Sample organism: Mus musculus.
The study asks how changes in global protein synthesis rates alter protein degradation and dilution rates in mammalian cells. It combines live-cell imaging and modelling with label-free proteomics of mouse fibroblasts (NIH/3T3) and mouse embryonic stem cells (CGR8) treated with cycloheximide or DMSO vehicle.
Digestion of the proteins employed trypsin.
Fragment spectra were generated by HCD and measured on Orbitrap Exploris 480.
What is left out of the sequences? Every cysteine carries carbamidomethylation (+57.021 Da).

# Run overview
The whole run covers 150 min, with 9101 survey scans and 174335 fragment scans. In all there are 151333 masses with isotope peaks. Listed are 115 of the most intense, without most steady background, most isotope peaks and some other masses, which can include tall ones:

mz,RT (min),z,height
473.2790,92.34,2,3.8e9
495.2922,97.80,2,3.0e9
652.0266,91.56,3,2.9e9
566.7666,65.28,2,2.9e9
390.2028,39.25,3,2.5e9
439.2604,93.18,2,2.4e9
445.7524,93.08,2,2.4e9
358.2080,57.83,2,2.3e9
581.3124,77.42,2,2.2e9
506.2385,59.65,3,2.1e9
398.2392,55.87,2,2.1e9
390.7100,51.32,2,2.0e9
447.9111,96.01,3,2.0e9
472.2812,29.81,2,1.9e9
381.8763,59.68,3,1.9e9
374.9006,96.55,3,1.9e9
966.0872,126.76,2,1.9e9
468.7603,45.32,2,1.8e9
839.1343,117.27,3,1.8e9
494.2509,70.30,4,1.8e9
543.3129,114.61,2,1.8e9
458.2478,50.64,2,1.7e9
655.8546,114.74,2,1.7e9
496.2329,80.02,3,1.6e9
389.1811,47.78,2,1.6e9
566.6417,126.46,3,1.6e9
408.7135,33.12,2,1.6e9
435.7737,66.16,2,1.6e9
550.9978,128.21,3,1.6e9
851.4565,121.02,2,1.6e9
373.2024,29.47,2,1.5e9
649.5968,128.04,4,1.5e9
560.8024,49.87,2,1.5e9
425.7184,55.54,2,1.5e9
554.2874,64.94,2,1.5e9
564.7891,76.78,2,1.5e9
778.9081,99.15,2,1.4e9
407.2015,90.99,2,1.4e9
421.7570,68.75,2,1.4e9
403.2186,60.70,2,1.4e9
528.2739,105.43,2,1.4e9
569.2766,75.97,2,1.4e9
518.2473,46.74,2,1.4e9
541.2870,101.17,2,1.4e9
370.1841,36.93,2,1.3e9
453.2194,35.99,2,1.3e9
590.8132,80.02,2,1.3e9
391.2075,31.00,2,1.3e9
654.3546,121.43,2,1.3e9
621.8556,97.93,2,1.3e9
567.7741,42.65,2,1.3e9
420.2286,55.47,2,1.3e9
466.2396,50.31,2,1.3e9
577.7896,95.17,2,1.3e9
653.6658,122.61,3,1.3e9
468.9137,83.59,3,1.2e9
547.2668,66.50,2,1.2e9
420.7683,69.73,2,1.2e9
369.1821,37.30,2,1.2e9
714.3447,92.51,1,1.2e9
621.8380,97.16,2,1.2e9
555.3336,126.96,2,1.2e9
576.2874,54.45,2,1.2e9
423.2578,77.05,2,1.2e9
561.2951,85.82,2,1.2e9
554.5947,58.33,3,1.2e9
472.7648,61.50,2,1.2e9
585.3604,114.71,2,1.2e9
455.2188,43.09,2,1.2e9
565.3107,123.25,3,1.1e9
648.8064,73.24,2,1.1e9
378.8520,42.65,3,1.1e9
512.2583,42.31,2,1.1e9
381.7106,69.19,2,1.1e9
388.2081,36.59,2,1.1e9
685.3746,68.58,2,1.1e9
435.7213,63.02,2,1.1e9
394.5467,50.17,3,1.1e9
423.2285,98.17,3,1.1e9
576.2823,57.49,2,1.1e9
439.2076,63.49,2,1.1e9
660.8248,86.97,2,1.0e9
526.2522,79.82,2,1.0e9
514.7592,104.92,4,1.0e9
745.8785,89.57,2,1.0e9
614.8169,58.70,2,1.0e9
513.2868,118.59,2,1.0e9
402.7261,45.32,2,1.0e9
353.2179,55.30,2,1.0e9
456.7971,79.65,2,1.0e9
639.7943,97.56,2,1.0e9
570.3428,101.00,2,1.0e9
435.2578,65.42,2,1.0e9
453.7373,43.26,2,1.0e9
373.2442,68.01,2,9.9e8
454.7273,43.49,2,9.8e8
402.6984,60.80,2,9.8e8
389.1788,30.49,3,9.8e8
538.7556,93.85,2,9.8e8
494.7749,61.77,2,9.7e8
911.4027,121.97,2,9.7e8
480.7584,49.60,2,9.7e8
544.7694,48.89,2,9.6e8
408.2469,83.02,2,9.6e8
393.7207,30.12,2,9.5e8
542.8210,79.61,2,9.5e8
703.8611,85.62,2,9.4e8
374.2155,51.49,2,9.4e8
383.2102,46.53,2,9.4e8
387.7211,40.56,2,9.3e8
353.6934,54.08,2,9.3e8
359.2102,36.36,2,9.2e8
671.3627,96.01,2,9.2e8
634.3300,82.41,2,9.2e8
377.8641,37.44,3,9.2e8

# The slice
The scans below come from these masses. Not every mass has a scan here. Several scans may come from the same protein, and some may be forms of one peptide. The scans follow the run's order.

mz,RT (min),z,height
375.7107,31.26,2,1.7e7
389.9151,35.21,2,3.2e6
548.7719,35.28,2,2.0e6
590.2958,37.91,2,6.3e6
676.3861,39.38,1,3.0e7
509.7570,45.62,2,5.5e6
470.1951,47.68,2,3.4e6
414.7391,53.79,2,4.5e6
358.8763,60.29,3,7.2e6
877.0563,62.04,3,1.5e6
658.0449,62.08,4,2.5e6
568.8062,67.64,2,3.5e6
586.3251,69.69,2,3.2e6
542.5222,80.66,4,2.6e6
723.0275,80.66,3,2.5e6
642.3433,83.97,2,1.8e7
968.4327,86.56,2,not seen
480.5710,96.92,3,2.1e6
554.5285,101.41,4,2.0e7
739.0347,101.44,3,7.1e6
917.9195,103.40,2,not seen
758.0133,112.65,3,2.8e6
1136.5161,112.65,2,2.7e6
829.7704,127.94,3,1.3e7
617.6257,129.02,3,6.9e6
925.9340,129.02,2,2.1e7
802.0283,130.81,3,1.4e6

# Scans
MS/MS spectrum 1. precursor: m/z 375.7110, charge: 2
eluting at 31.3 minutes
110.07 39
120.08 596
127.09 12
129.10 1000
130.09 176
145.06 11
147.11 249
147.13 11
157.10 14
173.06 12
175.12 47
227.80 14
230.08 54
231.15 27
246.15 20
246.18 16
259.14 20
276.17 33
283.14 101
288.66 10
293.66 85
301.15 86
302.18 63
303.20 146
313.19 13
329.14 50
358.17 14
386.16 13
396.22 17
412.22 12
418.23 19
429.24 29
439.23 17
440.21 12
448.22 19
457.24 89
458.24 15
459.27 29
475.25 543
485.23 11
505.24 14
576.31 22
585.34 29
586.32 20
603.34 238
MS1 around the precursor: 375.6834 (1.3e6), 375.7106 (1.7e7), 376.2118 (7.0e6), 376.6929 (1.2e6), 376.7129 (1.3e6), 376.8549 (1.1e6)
Suggested sequence: FKGDGVK
Estimated probability: 99%
Protein: Disabled homolog 2 (Dab2, P98078)
Peak labels: y1 +K = 147.11; y2 +V = 246.18; y3 +G = 303.20; y4 +D = 418.23; y5 +G = 475.25; y6 +K = 603.34; y6 2+ = 302.18; b2 +FK = 276.17; b4 +GD = 448.22; b5 +G = 505.24; y1-H2O = 129.10; y1-NH3 = 130.09; y5-H2O = 457.24; y6-H2O = 585.34; y6-NH3 = 586.32; y6-NH3 2+ = 293.66; b2-NH3 = 259.14; int. GD-CO = 145.06; int. GV = 157.10; int. GD = 173.06; int. GDG = 230.08; int. KGD = 301.15; int. GDGV = 329.14; int. KGDG = 358.17; immonium F = 120.08

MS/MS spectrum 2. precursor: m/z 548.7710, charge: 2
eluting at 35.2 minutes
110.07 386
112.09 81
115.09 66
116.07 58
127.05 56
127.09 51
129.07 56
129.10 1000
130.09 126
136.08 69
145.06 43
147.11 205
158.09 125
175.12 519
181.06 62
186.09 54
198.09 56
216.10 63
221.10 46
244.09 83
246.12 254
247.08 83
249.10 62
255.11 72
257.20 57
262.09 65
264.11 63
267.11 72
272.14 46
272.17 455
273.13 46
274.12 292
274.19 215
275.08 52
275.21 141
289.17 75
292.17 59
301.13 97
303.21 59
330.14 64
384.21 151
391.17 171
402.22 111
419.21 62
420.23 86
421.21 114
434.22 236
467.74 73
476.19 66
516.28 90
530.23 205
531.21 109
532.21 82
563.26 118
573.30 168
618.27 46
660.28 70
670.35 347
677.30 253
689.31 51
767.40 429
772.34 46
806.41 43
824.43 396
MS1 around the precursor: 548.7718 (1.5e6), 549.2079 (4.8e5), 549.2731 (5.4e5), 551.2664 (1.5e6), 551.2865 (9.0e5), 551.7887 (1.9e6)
Suggested sequence: GSQGPPGPTGNK
Estimated probability: 99%
Protein: Collectin-12 (Colec12, Q8K4Q8)
Peak labels: y1 +K = 147.11; y5 = 516.28; y6 +G = 573.30; y7 +P = 670.35; y8 +P = 767.40; y8 2+ = 384.21; y9 +G = 824.43; b2 +GS = 145.06; b4 +QG = 330.14; y1-H2O = 129.10; y1-NH3 = 130.09; y9-H2O = 806.41; y10-H2O 2+ = 467.74; b2-H2O = 127.05; b3-H2O = 255.11; b7-H2O = 563.26

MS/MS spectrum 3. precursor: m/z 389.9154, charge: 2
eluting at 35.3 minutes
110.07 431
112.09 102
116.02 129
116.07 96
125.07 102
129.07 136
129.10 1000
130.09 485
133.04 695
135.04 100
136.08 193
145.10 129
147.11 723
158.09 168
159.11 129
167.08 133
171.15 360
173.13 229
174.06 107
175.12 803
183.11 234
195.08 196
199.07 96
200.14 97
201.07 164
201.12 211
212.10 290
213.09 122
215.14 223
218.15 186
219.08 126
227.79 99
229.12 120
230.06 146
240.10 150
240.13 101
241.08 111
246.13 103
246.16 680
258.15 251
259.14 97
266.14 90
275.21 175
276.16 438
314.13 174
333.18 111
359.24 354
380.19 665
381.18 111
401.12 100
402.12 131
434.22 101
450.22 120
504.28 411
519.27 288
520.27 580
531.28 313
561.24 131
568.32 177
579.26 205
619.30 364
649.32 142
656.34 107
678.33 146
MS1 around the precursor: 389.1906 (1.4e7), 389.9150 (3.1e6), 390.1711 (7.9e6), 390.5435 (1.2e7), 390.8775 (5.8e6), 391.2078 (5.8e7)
Suggested sequence: unknown

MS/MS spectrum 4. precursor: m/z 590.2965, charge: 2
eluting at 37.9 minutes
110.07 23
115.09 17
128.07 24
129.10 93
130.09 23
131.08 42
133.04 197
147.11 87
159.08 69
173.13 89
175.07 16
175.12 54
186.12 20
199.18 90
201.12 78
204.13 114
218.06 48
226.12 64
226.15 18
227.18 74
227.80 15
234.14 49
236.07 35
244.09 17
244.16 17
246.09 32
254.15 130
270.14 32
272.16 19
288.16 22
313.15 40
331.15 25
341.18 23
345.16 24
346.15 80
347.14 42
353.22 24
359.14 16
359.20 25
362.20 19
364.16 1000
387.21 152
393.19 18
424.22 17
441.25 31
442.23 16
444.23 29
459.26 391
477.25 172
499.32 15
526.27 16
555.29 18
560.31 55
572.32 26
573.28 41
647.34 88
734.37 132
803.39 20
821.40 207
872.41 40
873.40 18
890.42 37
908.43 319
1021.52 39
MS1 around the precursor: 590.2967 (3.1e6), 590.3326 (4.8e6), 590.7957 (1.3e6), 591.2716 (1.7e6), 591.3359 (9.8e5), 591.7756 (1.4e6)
Suggested sequence: ASLSSSSTPQSK
Estimated probability: 99%
Protein: Disabled homolog 2 (Dab2, P98078)
Peak labels: y1 +K = 147.11; y2 +S = 234.14; y3 +Q = 362.20; y4 +P = 459.26; y5 +T = 560.31; y6 +S = 647.34; y7 +S = 734.37; y8 +S = 821.40; y9 +S = 908.43; y10 +L = 1021.52; b2 +AS = 159.08; b3 +L = 272.16; y1-H2O = 129.10; y1-NH3 = 130.09; y4-H2O = 441.25; y4-NH3 = 442.23; y8-H2O = 803.39; y9-H2O = 890.42; b3-H2O = 254.15; b4-H2O = 341.18; a2 = 131.08; a3 = 244.16; int. SLS-H2O = 270.14; int. SLS = 288.16; int. PQS = 313.15

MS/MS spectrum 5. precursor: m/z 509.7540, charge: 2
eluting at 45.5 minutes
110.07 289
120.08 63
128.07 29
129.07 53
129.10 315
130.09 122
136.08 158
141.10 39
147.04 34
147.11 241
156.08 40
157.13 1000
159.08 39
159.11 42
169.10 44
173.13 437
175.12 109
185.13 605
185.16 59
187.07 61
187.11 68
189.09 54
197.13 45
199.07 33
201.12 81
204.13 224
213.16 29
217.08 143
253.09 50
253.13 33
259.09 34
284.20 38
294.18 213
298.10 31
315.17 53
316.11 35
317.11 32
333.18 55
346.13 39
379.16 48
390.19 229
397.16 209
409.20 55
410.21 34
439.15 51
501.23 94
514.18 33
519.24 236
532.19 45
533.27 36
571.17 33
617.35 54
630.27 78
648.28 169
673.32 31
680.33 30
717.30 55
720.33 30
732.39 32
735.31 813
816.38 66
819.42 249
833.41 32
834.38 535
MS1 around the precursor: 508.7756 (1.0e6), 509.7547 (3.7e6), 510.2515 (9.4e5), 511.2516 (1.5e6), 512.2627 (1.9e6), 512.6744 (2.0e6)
Suggested sequence: ALVSEEGEGK
Estimated probability: 99%
Protein: Cullin-3 (Cul3, Q9JLV5)
Peak labels: y1 +K = 147.11; y2 +G = 204.13; y3 +E = 333.18; y4 +G = 390.19; y5 +E = 519.24; y6 +E = 648.28; y7 +S = 735.31; y8 +V = 834.38; b2 +AL = 185.13; b3 +V = 284.20; y1-H2O = 129.10; y1-NH3 = 130.09; y2-NH3 = 187.11; y3-H2O = 315.17; y5-H2O = 501.23; y6-H2O = 630.27; y7-H2O = 717.30; y8-H2O = 816.38; a2 = 157.13; int. EG-CO = 159.08; int. LV-CO = 185.16; int. EG = 187.07; int. SE-CO = 189.09; int. SE-H2O = 199.07; int. LV = 213.16; int. SE = 217.08; int. EE = 259.09; int. EEG-H2O = 298.10; int. EEG = 316.11; int. SEE = 346.13

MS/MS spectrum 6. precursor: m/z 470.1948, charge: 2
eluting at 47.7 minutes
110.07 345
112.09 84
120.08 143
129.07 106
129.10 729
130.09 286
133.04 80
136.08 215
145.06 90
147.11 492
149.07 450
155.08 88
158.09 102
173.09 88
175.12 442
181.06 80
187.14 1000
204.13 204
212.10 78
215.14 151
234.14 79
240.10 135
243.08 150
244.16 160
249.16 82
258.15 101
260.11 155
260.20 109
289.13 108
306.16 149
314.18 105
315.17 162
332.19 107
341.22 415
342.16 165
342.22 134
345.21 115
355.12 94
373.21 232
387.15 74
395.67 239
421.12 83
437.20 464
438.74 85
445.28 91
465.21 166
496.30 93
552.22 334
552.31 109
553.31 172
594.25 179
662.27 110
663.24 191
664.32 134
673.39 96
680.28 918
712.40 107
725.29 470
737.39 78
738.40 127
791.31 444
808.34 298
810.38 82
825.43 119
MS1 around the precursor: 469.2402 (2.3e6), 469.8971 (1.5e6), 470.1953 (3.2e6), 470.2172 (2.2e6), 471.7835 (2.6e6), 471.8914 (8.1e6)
Suggested sequence: MQQDMMR
Estimated probability: 99%
Protein: Collectin-12 (Colec12, Q8K4Q8)
Peak labels: y1 +R = 175.12; y2 +M = 306.16; y3 +M = 437.20; y4 +D = 552.22; y5 +Q = 680.28; y6 +Q = 808.34; b2 +MQ = 260.11; y1-NH3 = 158.09; y2-NH3 = 289.13; y5-H2O = 662.27; y6-NH3 = 791.31; y6-H2O 2+ = 395.67; b2-NH3 = 243.08; immonium R-NH3 = 112.09

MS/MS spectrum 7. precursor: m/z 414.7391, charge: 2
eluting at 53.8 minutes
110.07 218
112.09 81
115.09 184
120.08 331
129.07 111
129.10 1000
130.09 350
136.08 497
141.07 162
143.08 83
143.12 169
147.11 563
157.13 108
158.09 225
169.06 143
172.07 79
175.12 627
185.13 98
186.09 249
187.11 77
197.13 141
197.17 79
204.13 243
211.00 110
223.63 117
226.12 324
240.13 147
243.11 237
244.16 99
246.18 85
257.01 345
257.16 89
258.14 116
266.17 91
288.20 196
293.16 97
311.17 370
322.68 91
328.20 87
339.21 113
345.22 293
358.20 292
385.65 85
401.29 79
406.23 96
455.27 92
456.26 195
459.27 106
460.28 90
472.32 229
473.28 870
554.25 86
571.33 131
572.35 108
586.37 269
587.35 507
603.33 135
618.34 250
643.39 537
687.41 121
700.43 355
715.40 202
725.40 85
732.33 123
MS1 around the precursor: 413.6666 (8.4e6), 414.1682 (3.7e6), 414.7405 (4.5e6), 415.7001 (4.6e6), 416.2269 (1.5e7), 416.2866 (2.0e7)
Suggested sequence: ANGIQGLR
Estimated probability: 99%
Protein: Insulin-degrading enzyme (Ide, Q9JHR7)
Peak labels: y1 +R = 175.12; y2 +L = 288.20; y3 +G = 345.22; y4 +Q = 473.28; y5 +I = 586.37; y6 +G = 643.39; b2 +AN = 186.09; b3 +G = 243.11; y3-NH3 = 328.20; y4-H2O = 455.27; y4-NH3 = 456.26; b2-NH3 = 169.06; a2 = 158.09; parent-NH3 2+ = 406.23; immonium R-NH3 = 112.09

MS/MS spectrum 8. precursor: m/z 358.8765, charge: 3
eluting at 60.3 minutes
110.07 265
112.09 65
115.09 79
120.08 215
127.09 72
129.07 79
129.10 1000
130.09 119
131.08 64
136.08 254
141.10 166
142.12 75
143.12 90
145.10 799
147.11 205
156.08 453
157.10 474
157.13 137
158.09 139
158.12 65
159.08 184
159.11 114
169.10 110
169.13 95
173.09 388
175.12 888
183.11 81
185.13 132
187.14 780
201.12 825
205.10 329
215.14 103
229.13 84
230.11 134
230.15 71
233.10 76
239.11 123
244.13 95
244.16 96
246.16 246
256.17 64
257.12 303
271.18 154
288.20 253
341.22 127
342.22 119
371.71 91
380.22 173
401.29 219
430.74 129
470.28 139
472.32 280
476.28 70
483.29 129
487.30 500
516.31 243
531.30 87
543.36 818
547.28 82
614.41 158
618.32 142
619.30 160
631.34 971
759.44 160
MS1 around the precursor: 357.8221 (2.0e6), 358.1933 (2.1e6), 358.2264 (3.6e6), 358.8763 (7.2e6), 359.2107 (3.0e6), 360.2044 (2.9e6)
Suggested sequence: TLTKDDIIR
Estimated probability: 99%
Protein: Insulin-degrading enzyme (Ide, Q9JHR7)
Peak labels: y1 +R = 175.12; y2 +I = 288.20; y3 +I = 401.29; y4 +D = 516.31; y5 +D = 631.34; y6 +K = 759.44; y6 2+ = 380.22; y7 2+ +T = 430.74; b2 +TL = 215.14; y1-NH3 = 158.09; y2-NH3 = 271.18; y6-NH3 2+ = 371.71; a2 = 187.14; immonium R-NH3 = 112.09

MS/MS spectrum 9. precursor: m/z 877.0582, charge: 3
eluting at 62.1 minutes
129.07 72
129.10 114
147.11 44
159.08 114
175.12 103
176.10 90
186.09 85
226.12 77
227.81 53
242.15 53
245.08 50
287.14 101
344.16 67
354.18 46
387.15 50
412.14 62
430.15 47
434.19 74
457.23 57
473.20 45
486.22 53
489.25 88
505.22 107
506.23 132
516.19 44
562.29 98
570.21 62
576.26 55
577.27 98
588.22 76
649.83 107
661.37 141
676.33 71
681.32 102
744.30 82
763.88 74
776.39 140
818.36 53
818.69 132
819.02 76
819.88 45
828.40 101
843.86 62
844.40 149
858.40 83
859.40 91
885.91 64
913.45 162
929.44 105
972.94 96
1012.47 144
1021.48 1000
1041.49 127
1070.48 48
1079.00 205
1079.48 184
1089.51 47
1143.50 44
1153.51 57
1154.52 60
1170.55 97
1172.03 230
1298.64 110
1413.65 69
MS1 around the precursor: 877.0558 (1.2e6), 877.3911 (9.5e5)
Suggested sequence: TGQGEDPSSDELDKEQHDVTNATR
Estimated probability: 99%
Protein: E3 UFM1-protein ligase 1 (Ufl1, Q8CCJ3)
Peak labels: y1 +R = 175.12; y5 = 562.29; y6 +V = 661.37; y7 +D = 776.39; y8 +H = 913.45; y8 2+ = 457.23; y9 +Q = 1041.49; y10 +E = 1170.55; y11 +K = 1298.64; y11 2+ = 649.83; y12 +D = 1413.65; y13 2+ +L = 763.88; y14 2+ +E = 828.40; y15 2+ +D = 885.91; y16 2+ +S = 929.44; y17 2+ +S = 972.94; y18 2+ +P = 1021.48; y19 2+ +D = 1079.00; y20 2+ +E = 1143.50; y21 2+ +G = 1172.03; b2 +TG = 159.08; b3 +Q = 287.14; b4 +G = 344.16; b5 +E = 473.20; b6 +D = 588.22; y10-NH3 = 1153.51; y10-NH3 2+ = 577.27; y14-NH3 2+ = 819.88; y18-H2O 2+ = 1012.47; y19-NH3 2+ = 1070.48; b6-H2O = 570.21; int. GQ = 186.09; int. ED = 245.08; int. DPSS = 387.15; int. QGED = 430.15; int. PSSDE = 516.19; y10-NH3 M+1 = 1154.52

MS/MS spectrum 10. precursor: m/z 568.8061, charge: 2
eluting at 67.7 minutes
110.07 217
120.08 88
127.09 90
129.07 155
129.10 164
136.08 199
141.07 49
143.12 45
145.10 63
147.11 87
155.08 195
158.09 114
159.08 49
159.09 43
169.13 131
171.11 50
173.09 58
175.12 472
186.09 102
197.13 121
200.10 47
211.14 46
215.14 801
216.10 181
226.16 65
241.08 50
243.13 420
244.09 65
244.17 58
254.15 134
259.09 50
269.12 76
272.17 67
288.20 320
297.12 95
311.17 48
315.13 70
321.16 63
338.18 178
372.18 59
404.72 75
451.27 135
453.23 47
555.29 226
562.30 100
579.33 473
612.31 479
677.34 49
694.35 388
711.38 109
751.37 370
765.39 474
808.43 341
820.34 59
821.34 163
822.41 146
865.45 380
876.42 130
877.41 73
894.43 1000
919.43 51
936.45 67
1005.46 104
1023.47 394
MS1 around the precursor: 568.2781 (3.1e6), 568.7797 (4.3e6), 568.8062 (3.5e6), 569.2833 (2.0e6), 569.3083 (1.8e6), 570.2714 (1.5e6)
Suggested sequence: GTIGPVGPPGER
Estimated probability: 99%
Protein: Collectin-12 (Colec12, Q8K4Q8)
Peak labels: y1 +R = 175.12; y5 = 555.29; y6 +G = 612.31; y7 +V = 711.38; y8 +P = 808.43; y8 2+ = 404.72; y9 +G = 865.45; b2 +GT = 159.08; y1-NH3 = 158.09; y7-NH3 = 694.35; b2-H2O = 141.07; b3-H2O = 254.15; b4-H2O = 311.17; a3 = 244.17

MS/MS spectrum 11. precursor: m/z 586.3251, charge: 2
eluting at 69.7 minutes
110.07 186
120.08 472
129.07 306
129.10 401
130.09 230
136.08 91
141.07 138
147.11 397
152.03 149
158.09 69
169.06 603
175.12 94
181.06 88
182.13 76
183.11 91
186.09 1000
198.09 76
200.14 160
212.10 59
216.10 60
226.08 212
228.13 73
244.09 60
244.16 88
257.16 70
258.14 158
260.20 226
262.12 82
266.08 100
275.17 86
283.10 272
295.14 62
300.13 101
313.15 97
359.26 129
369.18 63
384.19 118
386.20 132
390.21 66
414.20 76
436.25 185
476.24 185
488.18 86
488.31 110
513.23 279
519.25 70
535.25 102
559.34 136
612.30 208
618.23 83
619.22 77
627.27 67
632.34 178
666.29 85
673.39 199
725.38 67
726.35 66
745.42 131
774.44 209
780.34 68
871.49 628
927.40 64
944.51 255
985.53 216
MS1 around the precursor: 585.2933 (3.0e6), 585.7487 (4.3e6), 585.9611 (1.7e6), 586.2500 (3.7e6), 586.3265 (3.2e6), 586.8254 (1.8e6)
Suggested sequence: QVAQILESQR
Estimated probability: 90%
Protein: Rho guanine nucleotide exchange factor 25 (Arhgef25, Q9CWR0)
Peak labels: y1 +R = 175.12; y3 +SQ = 390.21; y4 +E = 519.25; y5 +L = 632.34; y6 +I = 745.42; y8 +AQ = 944.51; b2 +QV = 228.13; y1-NH3 = 158.09; a2 = 200.14

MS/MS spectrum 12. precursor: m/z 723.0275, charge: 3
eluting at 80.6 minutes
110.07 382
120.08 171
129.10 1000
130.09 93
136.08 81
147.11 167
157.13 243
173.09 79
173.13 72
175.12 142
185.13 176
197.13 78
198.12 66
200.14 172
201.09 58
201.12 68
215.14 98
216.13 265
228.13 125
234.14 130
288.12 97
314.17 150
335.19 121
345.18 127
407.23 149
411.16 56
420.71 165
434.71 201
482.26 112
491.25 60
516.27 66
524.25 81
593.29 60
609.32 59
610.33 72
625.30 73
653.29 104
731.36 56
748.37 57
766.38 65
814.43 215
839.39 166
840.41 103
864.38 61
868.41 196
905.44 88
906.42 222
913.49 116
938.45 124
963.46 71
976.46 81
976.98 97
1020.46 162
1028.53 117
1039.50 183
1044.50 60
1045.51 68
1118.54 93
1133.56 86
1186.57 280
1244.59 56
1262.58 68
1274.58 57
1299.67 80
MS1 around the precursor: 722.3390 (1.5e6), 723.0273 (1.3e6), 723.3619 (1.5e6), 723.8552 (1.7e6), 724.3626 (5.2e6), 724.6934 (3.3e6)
Suggested sequence: SKEIESGHIFTVNDQFTSK
Estimated probability: 99%
Protein: Cullin-3 (Cul3, Q9JLV5)
Peak labels: y1 +K = 147.11; y2 +S = 234.14; y3 +T = 335.19; y4 +F = 482.26; y7 +NDQ = 839.39; y8 +V = 938.45; y9 +T = 1039.50; y10 +F = 1186.57; y11 +I = 1299.67; b2 +SK = 216.13; b3 +E = 345.18; b3 2+ = 173.09; b7 = 731.36; b8 +H = 868.41; b8 2+ = 434.71; b9 2+ +I = 491.25; y1-H2O = 129.10; y1-NH3 = 130.09; y5-NH3 = 593.29; b2-H2O = 198.12; immonium H = 110.07; immonium F = 120.08

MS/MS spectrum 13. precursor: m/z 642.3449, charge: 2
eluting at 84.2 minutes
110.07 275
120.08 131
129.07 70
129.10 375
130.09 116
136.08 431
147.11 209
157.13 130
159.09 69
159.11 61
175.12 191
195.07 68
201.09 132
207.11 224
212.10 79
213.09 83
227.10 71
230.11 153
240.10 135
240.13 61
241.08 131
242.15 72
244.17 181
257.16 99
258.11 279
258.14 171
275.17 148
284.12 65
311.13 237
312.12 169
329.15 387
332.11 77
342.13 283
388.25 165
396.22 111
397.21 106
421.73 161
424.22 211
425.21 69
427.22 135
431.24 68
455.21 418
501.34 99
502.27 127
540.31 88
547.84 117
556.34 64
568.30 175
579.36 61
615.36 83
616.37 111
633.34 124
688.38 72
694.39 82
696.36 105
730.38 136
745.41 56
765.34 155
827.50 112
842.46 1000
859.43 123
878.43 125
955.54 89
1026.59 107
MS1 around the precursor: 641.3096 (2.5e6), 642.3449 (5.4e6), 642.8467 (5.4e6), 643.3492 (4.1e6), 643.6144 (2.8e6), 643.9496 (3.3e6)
Suggested sequence: QEAIPEDIIQK
Estimated probability: 99%
Protein: a variant or close relative of Insulin-degrading enzyme (Ide, Q9JHR7)
Peak labels: y1 +K = 147.11; y2 +Q = 275.17; y3 +I = 388.25; y4 +I = 501.34; y5 +D = 616.37; y6 +E = 745.41; y7 +P = 842.46; y7 2+ = 421.73; y8 +I = 955.54; y9 +A = 1026.59; b2 +QE = 258.11; b3 +A = 329.15; y1-H2O = 129.10; y1-NH3 = 130.09; y2-H2O = 257.16; y2-NH3 = 258.14; b2-H2O = 240.10; b2-NH3 = 241.08; b3-H2O = 311.13; b3-NH3 = 312.12; b4-H2O = 424.22; b7-H2O = 765.34; b8-H2O = 878.43; a2 = 230.11; parent-H2O 2+ = 633.34; int. EA = 201.09; int. PE = 227.10; int. IQ = 242.15; int. PED = 342.13; int. IPED = 455.21; int. PEDII = 568.30; int. PEDIIQ = 696.36

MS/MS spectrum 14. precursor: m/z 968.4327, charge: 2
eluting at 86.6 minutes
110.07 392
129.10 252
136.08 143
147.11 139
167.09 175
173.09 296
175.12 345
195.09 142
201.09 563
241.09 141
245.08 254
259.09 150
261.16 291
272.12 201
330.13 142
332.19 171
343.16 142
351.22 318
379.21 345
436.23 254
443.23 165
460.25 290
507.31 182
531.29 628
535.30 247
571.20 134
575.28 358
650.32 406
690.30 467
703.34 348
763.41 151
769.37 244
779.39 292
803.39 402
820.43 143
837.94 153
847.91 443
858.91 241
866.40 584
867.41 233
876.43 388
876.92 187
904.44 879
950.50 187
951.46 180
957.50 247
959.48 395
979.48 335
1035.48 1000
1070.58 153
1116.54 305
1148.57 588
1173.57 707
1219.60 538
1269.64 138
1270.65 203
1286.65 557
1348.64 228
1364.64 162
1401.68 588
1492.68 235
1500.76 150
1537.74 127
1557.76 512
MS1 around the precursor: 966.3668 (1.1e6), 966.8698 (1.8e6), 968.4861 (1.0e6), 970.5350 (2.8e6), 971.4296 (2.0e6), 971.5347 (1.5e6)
Suggested sequence: AEENGSEALMTLDDQANK
Estimated probability: 99%
Protein: Disabled homolog 2 (Dab2, P98078)
Peak labels: y1 +K = 147.11; y2 +N = 261.16; y3 +A = 332.19; y4 +Q = 460.25; y5 +D = 575.28; y6 +D = 690.30; y7 +L = 803.39; y8 +T = 904.44; y9 +M = 1035.48; y10 +L = 1148.57; y11 +A = 1219.60; y12 +E = 1348.64; y14 +GS = 1492.68; b2 +AE = 201.09; b3 +E = 330.13; y1-H2O = 129.10; y4-NH3 = 443.23; b6-NH3 = 571.20; a2 = 173.09

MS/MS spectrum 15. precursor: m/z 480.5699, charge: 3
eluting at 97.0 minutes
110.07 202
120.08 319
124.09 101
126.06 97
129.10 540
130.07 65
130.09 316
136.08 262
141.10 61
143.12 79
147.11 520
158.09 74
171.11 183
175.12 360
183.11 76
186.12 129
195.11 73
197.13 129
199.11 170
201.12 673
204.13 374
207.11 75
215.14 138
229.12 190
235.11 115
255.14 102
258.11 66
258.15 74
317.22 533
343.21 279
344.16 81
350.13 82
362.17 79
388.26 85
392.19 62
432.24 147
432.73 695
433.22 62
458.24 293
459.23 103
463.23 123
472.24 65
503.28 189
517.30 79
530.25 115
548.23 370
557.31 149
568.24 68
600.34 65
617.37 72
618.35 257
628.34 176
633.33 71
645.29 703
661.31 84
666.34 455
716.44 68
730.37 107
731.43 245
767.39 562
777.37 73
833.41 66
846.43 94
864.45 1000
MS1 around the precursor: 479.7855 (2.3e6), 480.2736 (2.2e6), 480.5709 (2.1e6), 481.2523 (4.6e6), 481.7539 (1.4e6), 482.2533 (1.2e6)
Suggested sequence: FYQEMLAVDAPR
Estimated probability: 99%
Protein: Insulin-degrading enzyme (Ide, Q9JHR7)
Peak labels: y1 +R = 175.12; y3 +AP = 343.21; y4 +D = 458.24; y5 +V = 557.31; y6 +A = 628.34; b4 = 568.24; y1-NH3 = 158.09; y2-NH3 = 255.14; immonium F = 120.08; immonium Y = 136.08

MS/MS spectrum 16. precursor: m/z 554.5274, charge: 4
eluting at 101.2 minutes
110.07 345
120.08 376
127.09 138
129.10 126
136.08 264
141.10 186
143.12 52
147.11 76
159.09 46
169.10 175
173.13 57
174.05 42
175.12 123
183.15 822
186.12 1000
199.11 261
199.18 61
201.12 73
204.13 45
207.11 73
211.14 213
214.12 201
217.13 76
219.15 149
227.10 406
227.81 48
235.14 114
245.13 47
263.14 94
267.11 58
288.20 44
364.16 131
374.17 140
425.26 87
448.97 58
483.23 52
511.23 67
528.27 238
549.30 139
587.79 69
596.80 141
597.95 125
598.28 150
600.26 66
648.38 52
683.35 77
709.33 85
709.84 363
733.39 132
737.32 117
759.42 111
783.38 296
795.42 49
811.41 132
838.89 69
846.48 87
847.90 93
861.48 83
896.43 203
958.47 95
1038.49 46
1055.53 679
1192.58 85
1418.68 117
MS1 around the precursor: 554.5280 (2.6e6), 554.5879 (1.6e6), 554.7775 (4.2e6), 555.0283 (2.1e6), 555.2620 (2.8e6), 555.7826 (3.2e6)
Suggested sequence: NVPLPEFPEHPFQEEHLR
Estimated probability: 99%
Protein: Insulin-degrading enzyme (Ide, Q9JHR7)
Peak labels: y1 +R = 175.12; y2 +L = 288.20; y3 +H = 425.26; y5 +EE = 683.35; y6 +Q = 811.41; y7 +F = 958.47; y8 +P = 1055.53; y8 2+ = 528.27; y9 +H = 1192.58; y9 2+ = 596.80; y11 +PE = 1418.68; y11 2+ = 709.84; y12 2+ +F = 783.38; y13 2+ +E = 847.90; y14 2+ +P = 896.43; y14 3+ = 597.95; b2 +NV = 214.12; y8-NH3 = 1038.49; y9-H2O 2+ = 587.79; y13-H2O 2+ = 838.89; a2 = 186.12; int. PL-CO = 183.15; int. PE-CO = 199.11; int. PL = 211.14; int. PE = 227.10; int. EH = 267.11; int. PEH = 364.16; int. PEF = 374.17; int. FPEH = 511.23; int. PEFPEH = 737.32; immonium H = 110.07; immonium F = 120.08; y14 3+ M+1 = 598.28

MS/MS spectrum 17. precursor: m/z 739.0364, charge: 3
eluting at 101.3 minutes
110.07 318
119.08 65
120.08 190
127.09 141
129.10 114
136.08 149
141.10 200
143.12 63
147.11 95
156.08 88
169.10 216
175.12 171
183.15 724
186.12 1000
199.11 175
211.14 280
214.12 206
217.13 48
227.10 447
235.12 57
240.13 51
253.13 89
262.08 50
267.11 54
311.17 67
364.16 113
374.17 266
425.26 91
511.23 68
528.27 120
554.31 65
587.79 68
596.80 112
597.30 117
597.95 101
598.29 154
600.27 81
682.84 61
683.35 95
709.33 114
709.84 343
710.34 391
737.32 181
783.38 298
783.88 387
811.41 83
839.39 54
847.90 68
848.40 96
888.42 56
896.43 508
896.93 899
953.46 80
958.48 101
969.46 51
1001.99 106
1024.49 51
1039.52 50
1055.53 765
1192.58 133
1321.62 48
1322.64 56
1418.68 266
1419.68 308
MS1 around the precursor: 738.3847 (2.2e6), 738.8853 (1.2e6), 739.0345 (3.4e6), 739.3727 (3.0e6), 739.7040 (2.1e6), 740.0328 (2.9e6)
Same neutral mass as scan 16, in a different charge state and at about the same time. Recurring here: scan 16's y8 2+, y9, y9 2+, y11, y11 2+, y12 2+, y13 2+ and y14 2+.
Suggested sequence: NVPLPEFPEHPFQEEHLR
Estimated probability: 99%
Protein: Insulin-degrading enzyme (Ide, Q9JHR7)
Peak labels: y1 +R = 175.12; y3 +HL = 425.26; y4 +E = 554.31; y5 +E = 683.35; y6 +Q = 811.41; y7 +F = 958.48; y8 +P = 1055.53; y8 2+ = 528.27; y9 +H = 1192.58; y9 2+ = 596.80; y10 +E = 1321.62; y11 +P = 1418.68; y11 2+ = 709.84; y12 2+ +F = 783.38; y13 2+ +E = 847.90; y14 2+ +P = 896.43; b2 +NV = 214.12; b3 +P = 311.17; y9-H2O 2+ = 587.79; y13-NH3 2+ = 839.39; a2 = 186.12; int. PL-CO = 183.15; int. PE-CO = 199.11; int. PL = 211.14; int. PE = 227.10; int. HP = 235.12; int. EH = 267.11; int. PEH = 364.16; int. PEF = 374.17; int. FPEH = 511.23; int. PEFPE = 600.27; int. PEFPEH = 737.32; immonium H = 110.07; immonium F = 120.08; y9 2+ M+1 = 597.30; y11 2+ M+1 = 710.34; y12 2+ M+1 = 783.88; y13 2+ M+1 = 848.40; y14 2+ M+1 = 896.93; y11 M+1 = 1419.68

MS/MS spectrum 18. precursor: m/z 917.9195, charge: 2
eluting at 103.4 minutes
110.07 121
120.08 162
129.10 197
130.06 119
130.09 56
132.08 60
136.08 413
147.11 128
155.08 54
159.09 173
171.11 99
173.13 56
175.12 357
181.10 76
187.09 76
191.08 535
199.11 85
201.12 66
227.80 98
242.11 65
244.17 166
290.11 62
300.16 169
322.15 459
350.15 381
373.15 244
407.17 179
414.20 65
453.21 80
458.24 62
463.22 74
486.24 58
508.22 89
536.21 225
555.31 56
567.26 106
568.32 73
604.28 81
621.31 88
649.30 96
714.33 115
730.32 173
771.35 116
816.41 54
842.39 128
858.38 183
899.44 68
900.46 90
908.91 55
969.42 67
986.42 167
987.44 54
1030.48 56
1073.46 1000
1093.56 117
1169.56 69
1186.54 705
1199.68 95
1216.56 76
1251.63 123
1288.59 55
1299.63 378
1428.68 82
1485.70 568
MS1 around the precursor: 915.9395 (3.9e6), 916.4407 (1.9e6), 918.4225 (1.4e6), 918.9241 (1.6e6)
Suggested sequence: YWGEIISQQYNYDR
Estimated probability: 99%
Protein: Insulin-degrading enzyme (Ide, Q9JHR7)
Peak labels: y1 +R = 175.12; y3 +YD = 453.21; y4 +N = 567.26; y5 +Y = 730.32; y6 +Q = 858.38; y7 +Q = 986.42; y8 +S = 1073.46; y9 +I = 1186.54; y10 +I = 1299.63; y11 +E = 1428.68; y12 +G = 1485.70; b2 +YW = 350.15; b3 +G = 407.17; b4 +E = 536.21; b5 +I = 649.30; a2 = 322.15; a4 = 508.22; a5 = 621.31; parent-H2O 2+ = 908.91; int. IS-CO = 173.13; int. IS = 201.12; int. GEI = 300.16; int. WGE = 373.15; int. WGEI = 486.24; immonium Y = 136.08; immonium W = 159.09

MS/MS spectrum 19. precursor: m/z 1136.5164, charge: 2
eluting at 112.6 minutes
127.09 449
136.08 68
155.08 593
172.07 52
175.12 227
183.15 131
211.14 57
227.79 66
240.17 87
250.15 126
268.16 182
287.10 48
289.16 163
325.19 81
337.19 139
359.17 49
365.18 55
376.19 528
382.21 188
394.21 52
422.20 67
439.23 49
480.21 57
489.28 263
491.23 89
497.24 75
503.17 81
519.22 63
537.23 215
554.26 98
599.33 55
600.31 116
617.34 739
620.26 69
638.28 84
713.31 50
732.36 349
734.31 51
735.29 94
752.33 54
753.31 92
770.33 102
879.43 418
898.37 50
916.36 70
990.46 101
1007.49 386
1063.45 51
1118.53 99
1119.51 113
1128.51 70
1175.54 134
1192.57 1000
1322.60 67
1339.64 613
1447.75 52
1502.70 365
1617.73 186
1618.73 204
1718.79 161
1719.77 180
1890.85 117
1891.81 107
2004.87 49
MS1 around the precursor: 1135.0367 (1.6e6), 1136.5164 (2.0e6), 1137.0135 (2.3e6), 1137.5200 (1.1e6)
Suggested sequence: GPLNGDTDYFGQQFDQLSNR
Estimated probability: 99%
Protein: Disabled homolog 2 (Dab2, P98078)
Peak labels: y1 +R = 175.12; y2 +N = 289.16; y3 +S = 376.19; y4 +L = 489.28; y5 +Q = 617.34; y6 +D = 732.36; y7 +F = 879.43; y8 +Q = 1007.49; y10 +GQ = 1192.57; y11 +F = 1339.64; y12 +Y = 1502.70; y13 +D = 1617.73; y14 +T = 1718.79; y17 +NGD = 2004.87; b2 +GP = 155.08; b3 +L = 268.16; b4 +N = 382.21; b5 +G = 439.23; b6 +D = 554.26; b8 +TD = 770.33; y3-NH3 = 359.17; y5-H2O = 599.33; y5-NH3 = 600.31; y8-NH3 = 990.46; y9-NH3 = 1118.53; y10-NH3 = 1175.54; y11-NH3 = 1322.60; b3-H2O = 250.15; b4-NH3 = 365.18; b5-NH3 = 422.20; b6-NH3 = 537.23; b7-NH3 = 638.28; b8-NH3 = 753.31; b9-NH3 = 916.36; a2 = 127.09; a3 = 240.17; int. NG = 172.07; int. PL-CO = 183.15; int. PL = 211.14; int. NGD = 287.10; int. PLN = 325.19; int. PLNGD = 497.24; int. QQFD = 519.22; immonium Y = 136.08; y13 M+1 = 1618.73

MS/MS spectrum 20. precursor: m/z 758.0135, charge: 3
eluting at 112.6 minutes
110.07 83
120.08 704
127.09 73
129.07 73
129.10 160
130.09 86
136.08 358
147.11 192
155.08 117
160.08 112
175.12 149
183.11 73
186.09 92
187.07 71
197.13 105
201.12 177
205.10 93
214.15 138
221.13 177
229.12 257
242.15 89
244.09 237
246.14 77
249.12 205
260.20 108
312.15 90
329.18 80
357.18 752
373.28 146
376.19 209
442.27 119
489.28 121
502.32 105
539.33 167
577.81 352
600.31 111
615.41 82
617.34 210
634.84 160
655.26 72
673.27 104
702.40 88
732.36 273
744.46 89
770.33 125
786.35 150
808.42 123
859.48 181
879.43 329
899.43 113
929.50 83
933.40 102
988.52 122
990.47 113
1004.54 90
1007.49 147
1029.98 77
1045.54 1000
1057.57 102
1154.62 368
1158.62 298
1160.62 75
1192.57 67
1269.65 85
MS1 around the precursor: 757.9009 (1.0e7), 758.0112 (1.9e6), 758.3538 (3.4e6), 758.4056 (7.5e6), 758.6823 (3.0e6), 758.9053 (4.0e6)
Same neutral mass as scan 19, in a different charge state and at about the same time. The peaks in common include scan 19's y1, y3, y4, y5, y6, y7, y8 and y10.
Suggested sequence: GPLNGDTDYFGQQFDQLSNR
Estimated probability: 99%
Protein: Disabled homolog 2 (Dab2, P98078)
Peak labels: y1 +R = 175.12; y3 +SN = 376.19; y4 +L = 489.28; y5 +Q = 617.34; y6 +D = 732.36; y7 +F = 879.43; y8 +Q = 1007.49; y10 +GQ = 1192.57; b2 +GP = 155.08; b8 = 770.33; b9 +Y = 933.40; y5-NH3 = 600.31; y8-NH3 = 990.47; a2 = 127.09; int. QLS = 329.18; immonium F = 120.08; immonium Y = 136.08
Further peaks fit a co-eluting peptide: LDQIGEDELELLK (2+, m/z 757.90): y1 = 147.11; b2 = 229.12; y2 = 260.20; b3 = 357.18; y3 = 373.28; y4 = 502.32; y5 = 615.41; y7 = 859.48; y8 = 988.52; y9 = 1045.54; y10 = 1158.62

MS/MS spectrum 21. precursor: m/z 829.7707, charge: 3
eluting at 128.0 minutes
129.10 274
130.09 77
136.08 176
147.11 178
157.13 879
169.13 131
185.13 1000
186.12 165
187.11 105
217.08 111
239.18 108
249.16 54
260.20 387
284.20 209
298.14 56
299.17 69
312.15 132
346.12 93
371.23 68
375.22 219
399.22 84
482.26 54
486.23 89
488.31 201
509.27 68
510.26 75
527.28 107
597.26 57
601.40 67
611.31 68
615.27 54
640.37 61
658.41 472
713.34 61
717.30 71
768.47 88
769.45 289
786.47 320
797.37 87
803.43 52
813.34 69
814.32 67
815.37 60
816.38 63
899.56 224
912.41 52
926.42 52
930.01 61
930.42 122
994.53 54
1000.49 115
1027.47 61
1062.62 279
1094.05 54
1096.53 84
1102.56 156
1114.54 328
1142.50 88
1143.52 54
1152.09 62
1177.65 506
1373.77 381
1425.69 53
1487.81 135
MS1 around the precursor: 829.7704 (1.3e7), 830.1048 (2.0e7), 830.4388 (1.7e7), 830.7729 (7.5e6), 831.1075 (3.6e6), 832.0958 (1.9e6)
Compared with scan 5, this peptide measures about 1468.80 Da heavier. Recurring here: scan 5's b2, b3 and y1.
Suggested sequence: ALVSEEGEGKNPVDYIQGLLDLK
Estimated probability: 99%
Protein: Cullin-3 (Cul3, Q9JLV5)
Peak labels: y1 +K = 147.11; y2 +L = 260.20; y3 +D = 375.22; y4 +L = 488.31; y5 +L = 601.40; y6 +G = 658.41; y7 +Q = 786.47; y8 +I = 899.56; y9 +Y = 1062.62; y10 +D = 1177.65; y12 +PV = 1373.77; y13 +N = 1487.81; y17 2+ = 930.01; y18 2+ +E = 994.53; y20 2+ +SE = 1102.56; y21 2+ +V = 1152.09; b2 +AL = 185.13; b3 +V = 284.20; b4 +S = 371.23; b8 = 815.37; b10 +GK = 1000.49; b11 +N = 1114.54; b14 +PVD = 1425.69; b14 2+ = 713.34; y1-H2O = 129.10; y1-NH3 = 130.09; y7-H2O = 768.47; y7-NH3 = 769.45; y20-NH3 2+ = 1094.05; b5-H2O = 482.26; b6-H2O = 611.31; b8-H2O = 797.37; b11-H2O = 1096.53; a2 = 157.13; int. GK = 186.12; int. VS = 187.11; int. SE = 217.08; int. IQG = 299.17; int. PVD = 312.15; int. SEE = 346.12; int. GLLD = 399.22; immonium Y = 136.08

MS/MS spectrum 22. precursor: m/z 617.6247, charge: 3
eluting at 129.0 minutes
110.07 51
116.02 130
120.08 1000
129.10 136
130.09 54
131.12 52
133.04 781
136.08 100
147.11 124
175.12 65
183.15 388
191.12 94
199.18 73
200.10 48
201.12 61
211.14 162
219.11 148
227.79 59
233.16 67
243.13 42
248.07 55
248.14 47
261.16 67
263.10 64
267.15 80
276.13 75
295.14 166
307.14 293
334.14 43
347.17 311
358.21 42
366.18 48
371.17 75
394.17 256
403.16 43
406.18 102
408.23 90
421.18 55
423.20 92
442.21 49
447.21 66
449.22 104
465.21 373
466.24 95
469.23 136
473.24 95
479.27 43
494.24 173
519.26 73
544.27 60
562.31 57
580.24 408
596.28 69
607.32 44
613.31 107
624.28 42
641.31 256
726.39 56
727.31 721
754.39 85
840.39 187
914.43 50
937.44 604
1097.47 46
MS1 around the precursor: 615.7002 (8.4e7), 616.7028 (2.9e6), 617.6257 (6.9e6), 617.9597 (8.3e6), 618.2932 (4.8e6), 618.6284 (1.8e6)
Suggested sequence: FAQFFLCPLFDASCK
Estimated probability: 99%
Protein: a variant or close relative of Insulin-degrading enzyme (Ide, Q9JHR7)
Peak labels: y1 +K = 147.11; y2 +C = 307.14; y3 +S = 394.17; y4 +A = 465.21; y5 +D = 580.24; y6 +F = 727.31; y7 +L = 840.39; y8 +P = 937.44; y8 2+ = 469.23; y9 +C = 1097.47; b2 +FA = 219.11; b3 +Q = 347.17; b4 +F = 494.24; b5 +F = 641.31; b6 +L = 754.39; b7 +C = 914.43; y1-H2O = 129.10; y1-NH3 = 130.09; y4-H2O = 447.21; b5-NH3 = 624.28; a2 = 191.12; a4 = 466.24; a5 = 613.31; int. PL-CO = 183.15; int. AQ = 200.10; int. PL = 211.14; int. FL-CO = 233.16; int. SC = 248.07; int. QF-CO = 248.14; int. FL = 261.16; int. FD = 263.10; int. FF-CO = 267.15; int. QF = 276.13; int. FF = 295.14; int. FDA = 334.14; int. PLF = 358.21; int. LCP = 371.17; int. QFF = 423.20; int. PLFD = 473.24; int. PLFDA = 544.27; immonium F = 120.08; immonium C(cam) = 133.04

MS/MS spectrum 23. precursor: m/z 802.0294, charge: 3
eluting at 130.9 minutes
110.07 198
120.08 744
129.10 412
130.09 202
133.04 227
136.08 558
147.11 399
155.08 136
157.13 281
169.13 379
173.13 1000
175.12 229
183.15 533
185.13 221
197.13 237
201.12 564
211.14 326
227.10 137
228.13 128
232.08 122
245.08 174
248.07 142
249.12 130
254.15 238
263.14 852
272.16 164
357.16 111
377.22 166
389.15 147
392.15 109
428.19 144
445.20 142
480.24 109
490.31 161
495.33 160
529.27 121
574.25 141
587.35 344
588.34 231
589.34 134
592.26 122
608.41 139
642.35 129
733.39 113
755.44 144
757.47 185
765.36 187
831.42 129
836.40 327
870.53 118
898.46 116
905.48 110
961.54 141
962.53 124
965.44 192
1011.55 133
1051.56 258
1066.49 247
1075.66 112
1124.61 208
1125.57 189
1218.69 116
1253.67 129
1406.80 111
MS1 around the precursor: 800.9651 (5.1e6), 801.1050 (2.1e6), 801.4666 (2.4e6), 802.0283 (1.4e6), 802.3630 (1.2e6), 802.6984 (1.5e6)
Suggested sequence: SIEDFLSCLDSATEACDIMVK
Estimated probability: 99%
Protein: E3 UFM1-protein ligase 1 (Ufl1, Q8CCJ3)
Peak labels: y1 +K = 147.11; y3 +MV = 377.22; y4 +I = 490.31; y6 +CD = 765.36; y7 +A = 836.40; y8 +E = 965.44; y9 +T = 1066.49; b2 +SI = 201.12; b4 +ED = 445.20; b5 +F = 592.26; y1-H2O = 129.10; y1-NH3 = 130.09; b5-H2O = 574.25; a2 = 173.13; int. CLD = 389.15; int. EDF = 392.15; immonium F = 120.08; immonium C(cam) = 133.04

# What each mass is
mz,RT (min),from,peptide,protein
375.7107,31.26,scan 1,FKGDGVK,Dab2
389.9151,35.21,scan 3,unlabelled,-
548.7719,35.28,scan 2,GSQGPPGPTGNK,Colec12
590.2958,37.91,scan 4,ASLSSSSTPQSK,Dab2
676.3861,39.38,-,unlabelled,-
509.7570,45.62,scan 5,ALVSEEGEGK,Cul3
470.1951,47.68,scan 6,MQQDMMR,Colec12
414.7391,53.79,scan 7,ANGIQGLR,Ide
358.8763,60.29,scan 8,TLTKDDIIR,Ide
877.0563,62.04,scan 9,TGQGEDPSSDELDKEQHDVTNATR,Ufl1
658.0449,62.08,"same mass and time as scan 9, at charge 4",TGQGEDPSSDELDKEQHDVTNATR,Ufl1
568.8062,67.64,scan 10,GTIGPVGPPGER,Colec12
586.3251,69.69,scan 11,QVAQILESQR,Arhgef25
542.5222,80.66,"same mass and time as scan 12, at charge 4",SKEIESGHIFTVNDQFTSK,Cul3
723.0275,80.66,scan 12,SKEIESGHIFTVNDQFTSK,Cul3
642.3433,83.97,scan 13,QEAIPEDIIQK,a variant or close relative of Ide
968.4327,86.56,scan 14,AEENGSEALMTLDDQANK,Dab2
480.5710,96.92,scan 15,FYQEMLAVDAPR,Ide
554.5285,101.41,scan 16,NVPLPEFPEHPFQEEHLR,Ide
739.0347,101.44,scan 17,NVPLPEFPEHPFQEEHLR,Ide
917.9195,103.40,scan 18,YWGEIISQQYNYDR,Ide
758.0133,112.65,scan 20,GPLNGDTDYFGQQFDQLSNR,Dab2
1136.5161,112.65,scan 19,GPLNGDTDYFGQQFDQLSNR,Dab2
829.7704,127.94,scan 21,ALVSEEGEGKNPVDYIQGLLDLK,Cul3
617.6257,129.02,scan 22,FAQFFLCPLFDASCK,a variant or close relative of Ide
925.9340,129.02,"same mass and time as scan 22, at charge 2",FAQFFLCPLFDASCK,a variant or close relative of Ide
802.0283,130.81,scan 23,SIEDFLSCLDSATEACDIMVK,Ufl1

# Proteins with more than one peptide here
- Scans 1, 4, 14, 19 and 20: 4 peptides of Disabled homolog 2 (Dab2, P98078). These scans cover residues 43-49, 188-205 and 322-353 of its 766 residues.
- Scans 2, 6 and 10: 3 peptides of Collectin-12 (Colec12, Q8K4Q8). These scans cover residues 401-407, 455-466 and 485-496 of its 742 residues.
- Scans 5, 12 and 21: 3 peptides of Cullin-3 (Cul3, Q9JLV5). These scans cover residues 327-349 and 650-668 of its 768 residues.
- Scans 7, 8, 13, 15, 16, 17, 18 and 22: 7 peptides of Insulin-degrading enzyme (Ide, Q9JHR7) or of its close relatives.
- Scans 9 and 23: 2 peptides of E3 UFM1-protein ligase 1 (Ufl1, Q8CCJ3). These scans cover residues 633-653 and 745-768 of its 793 residues.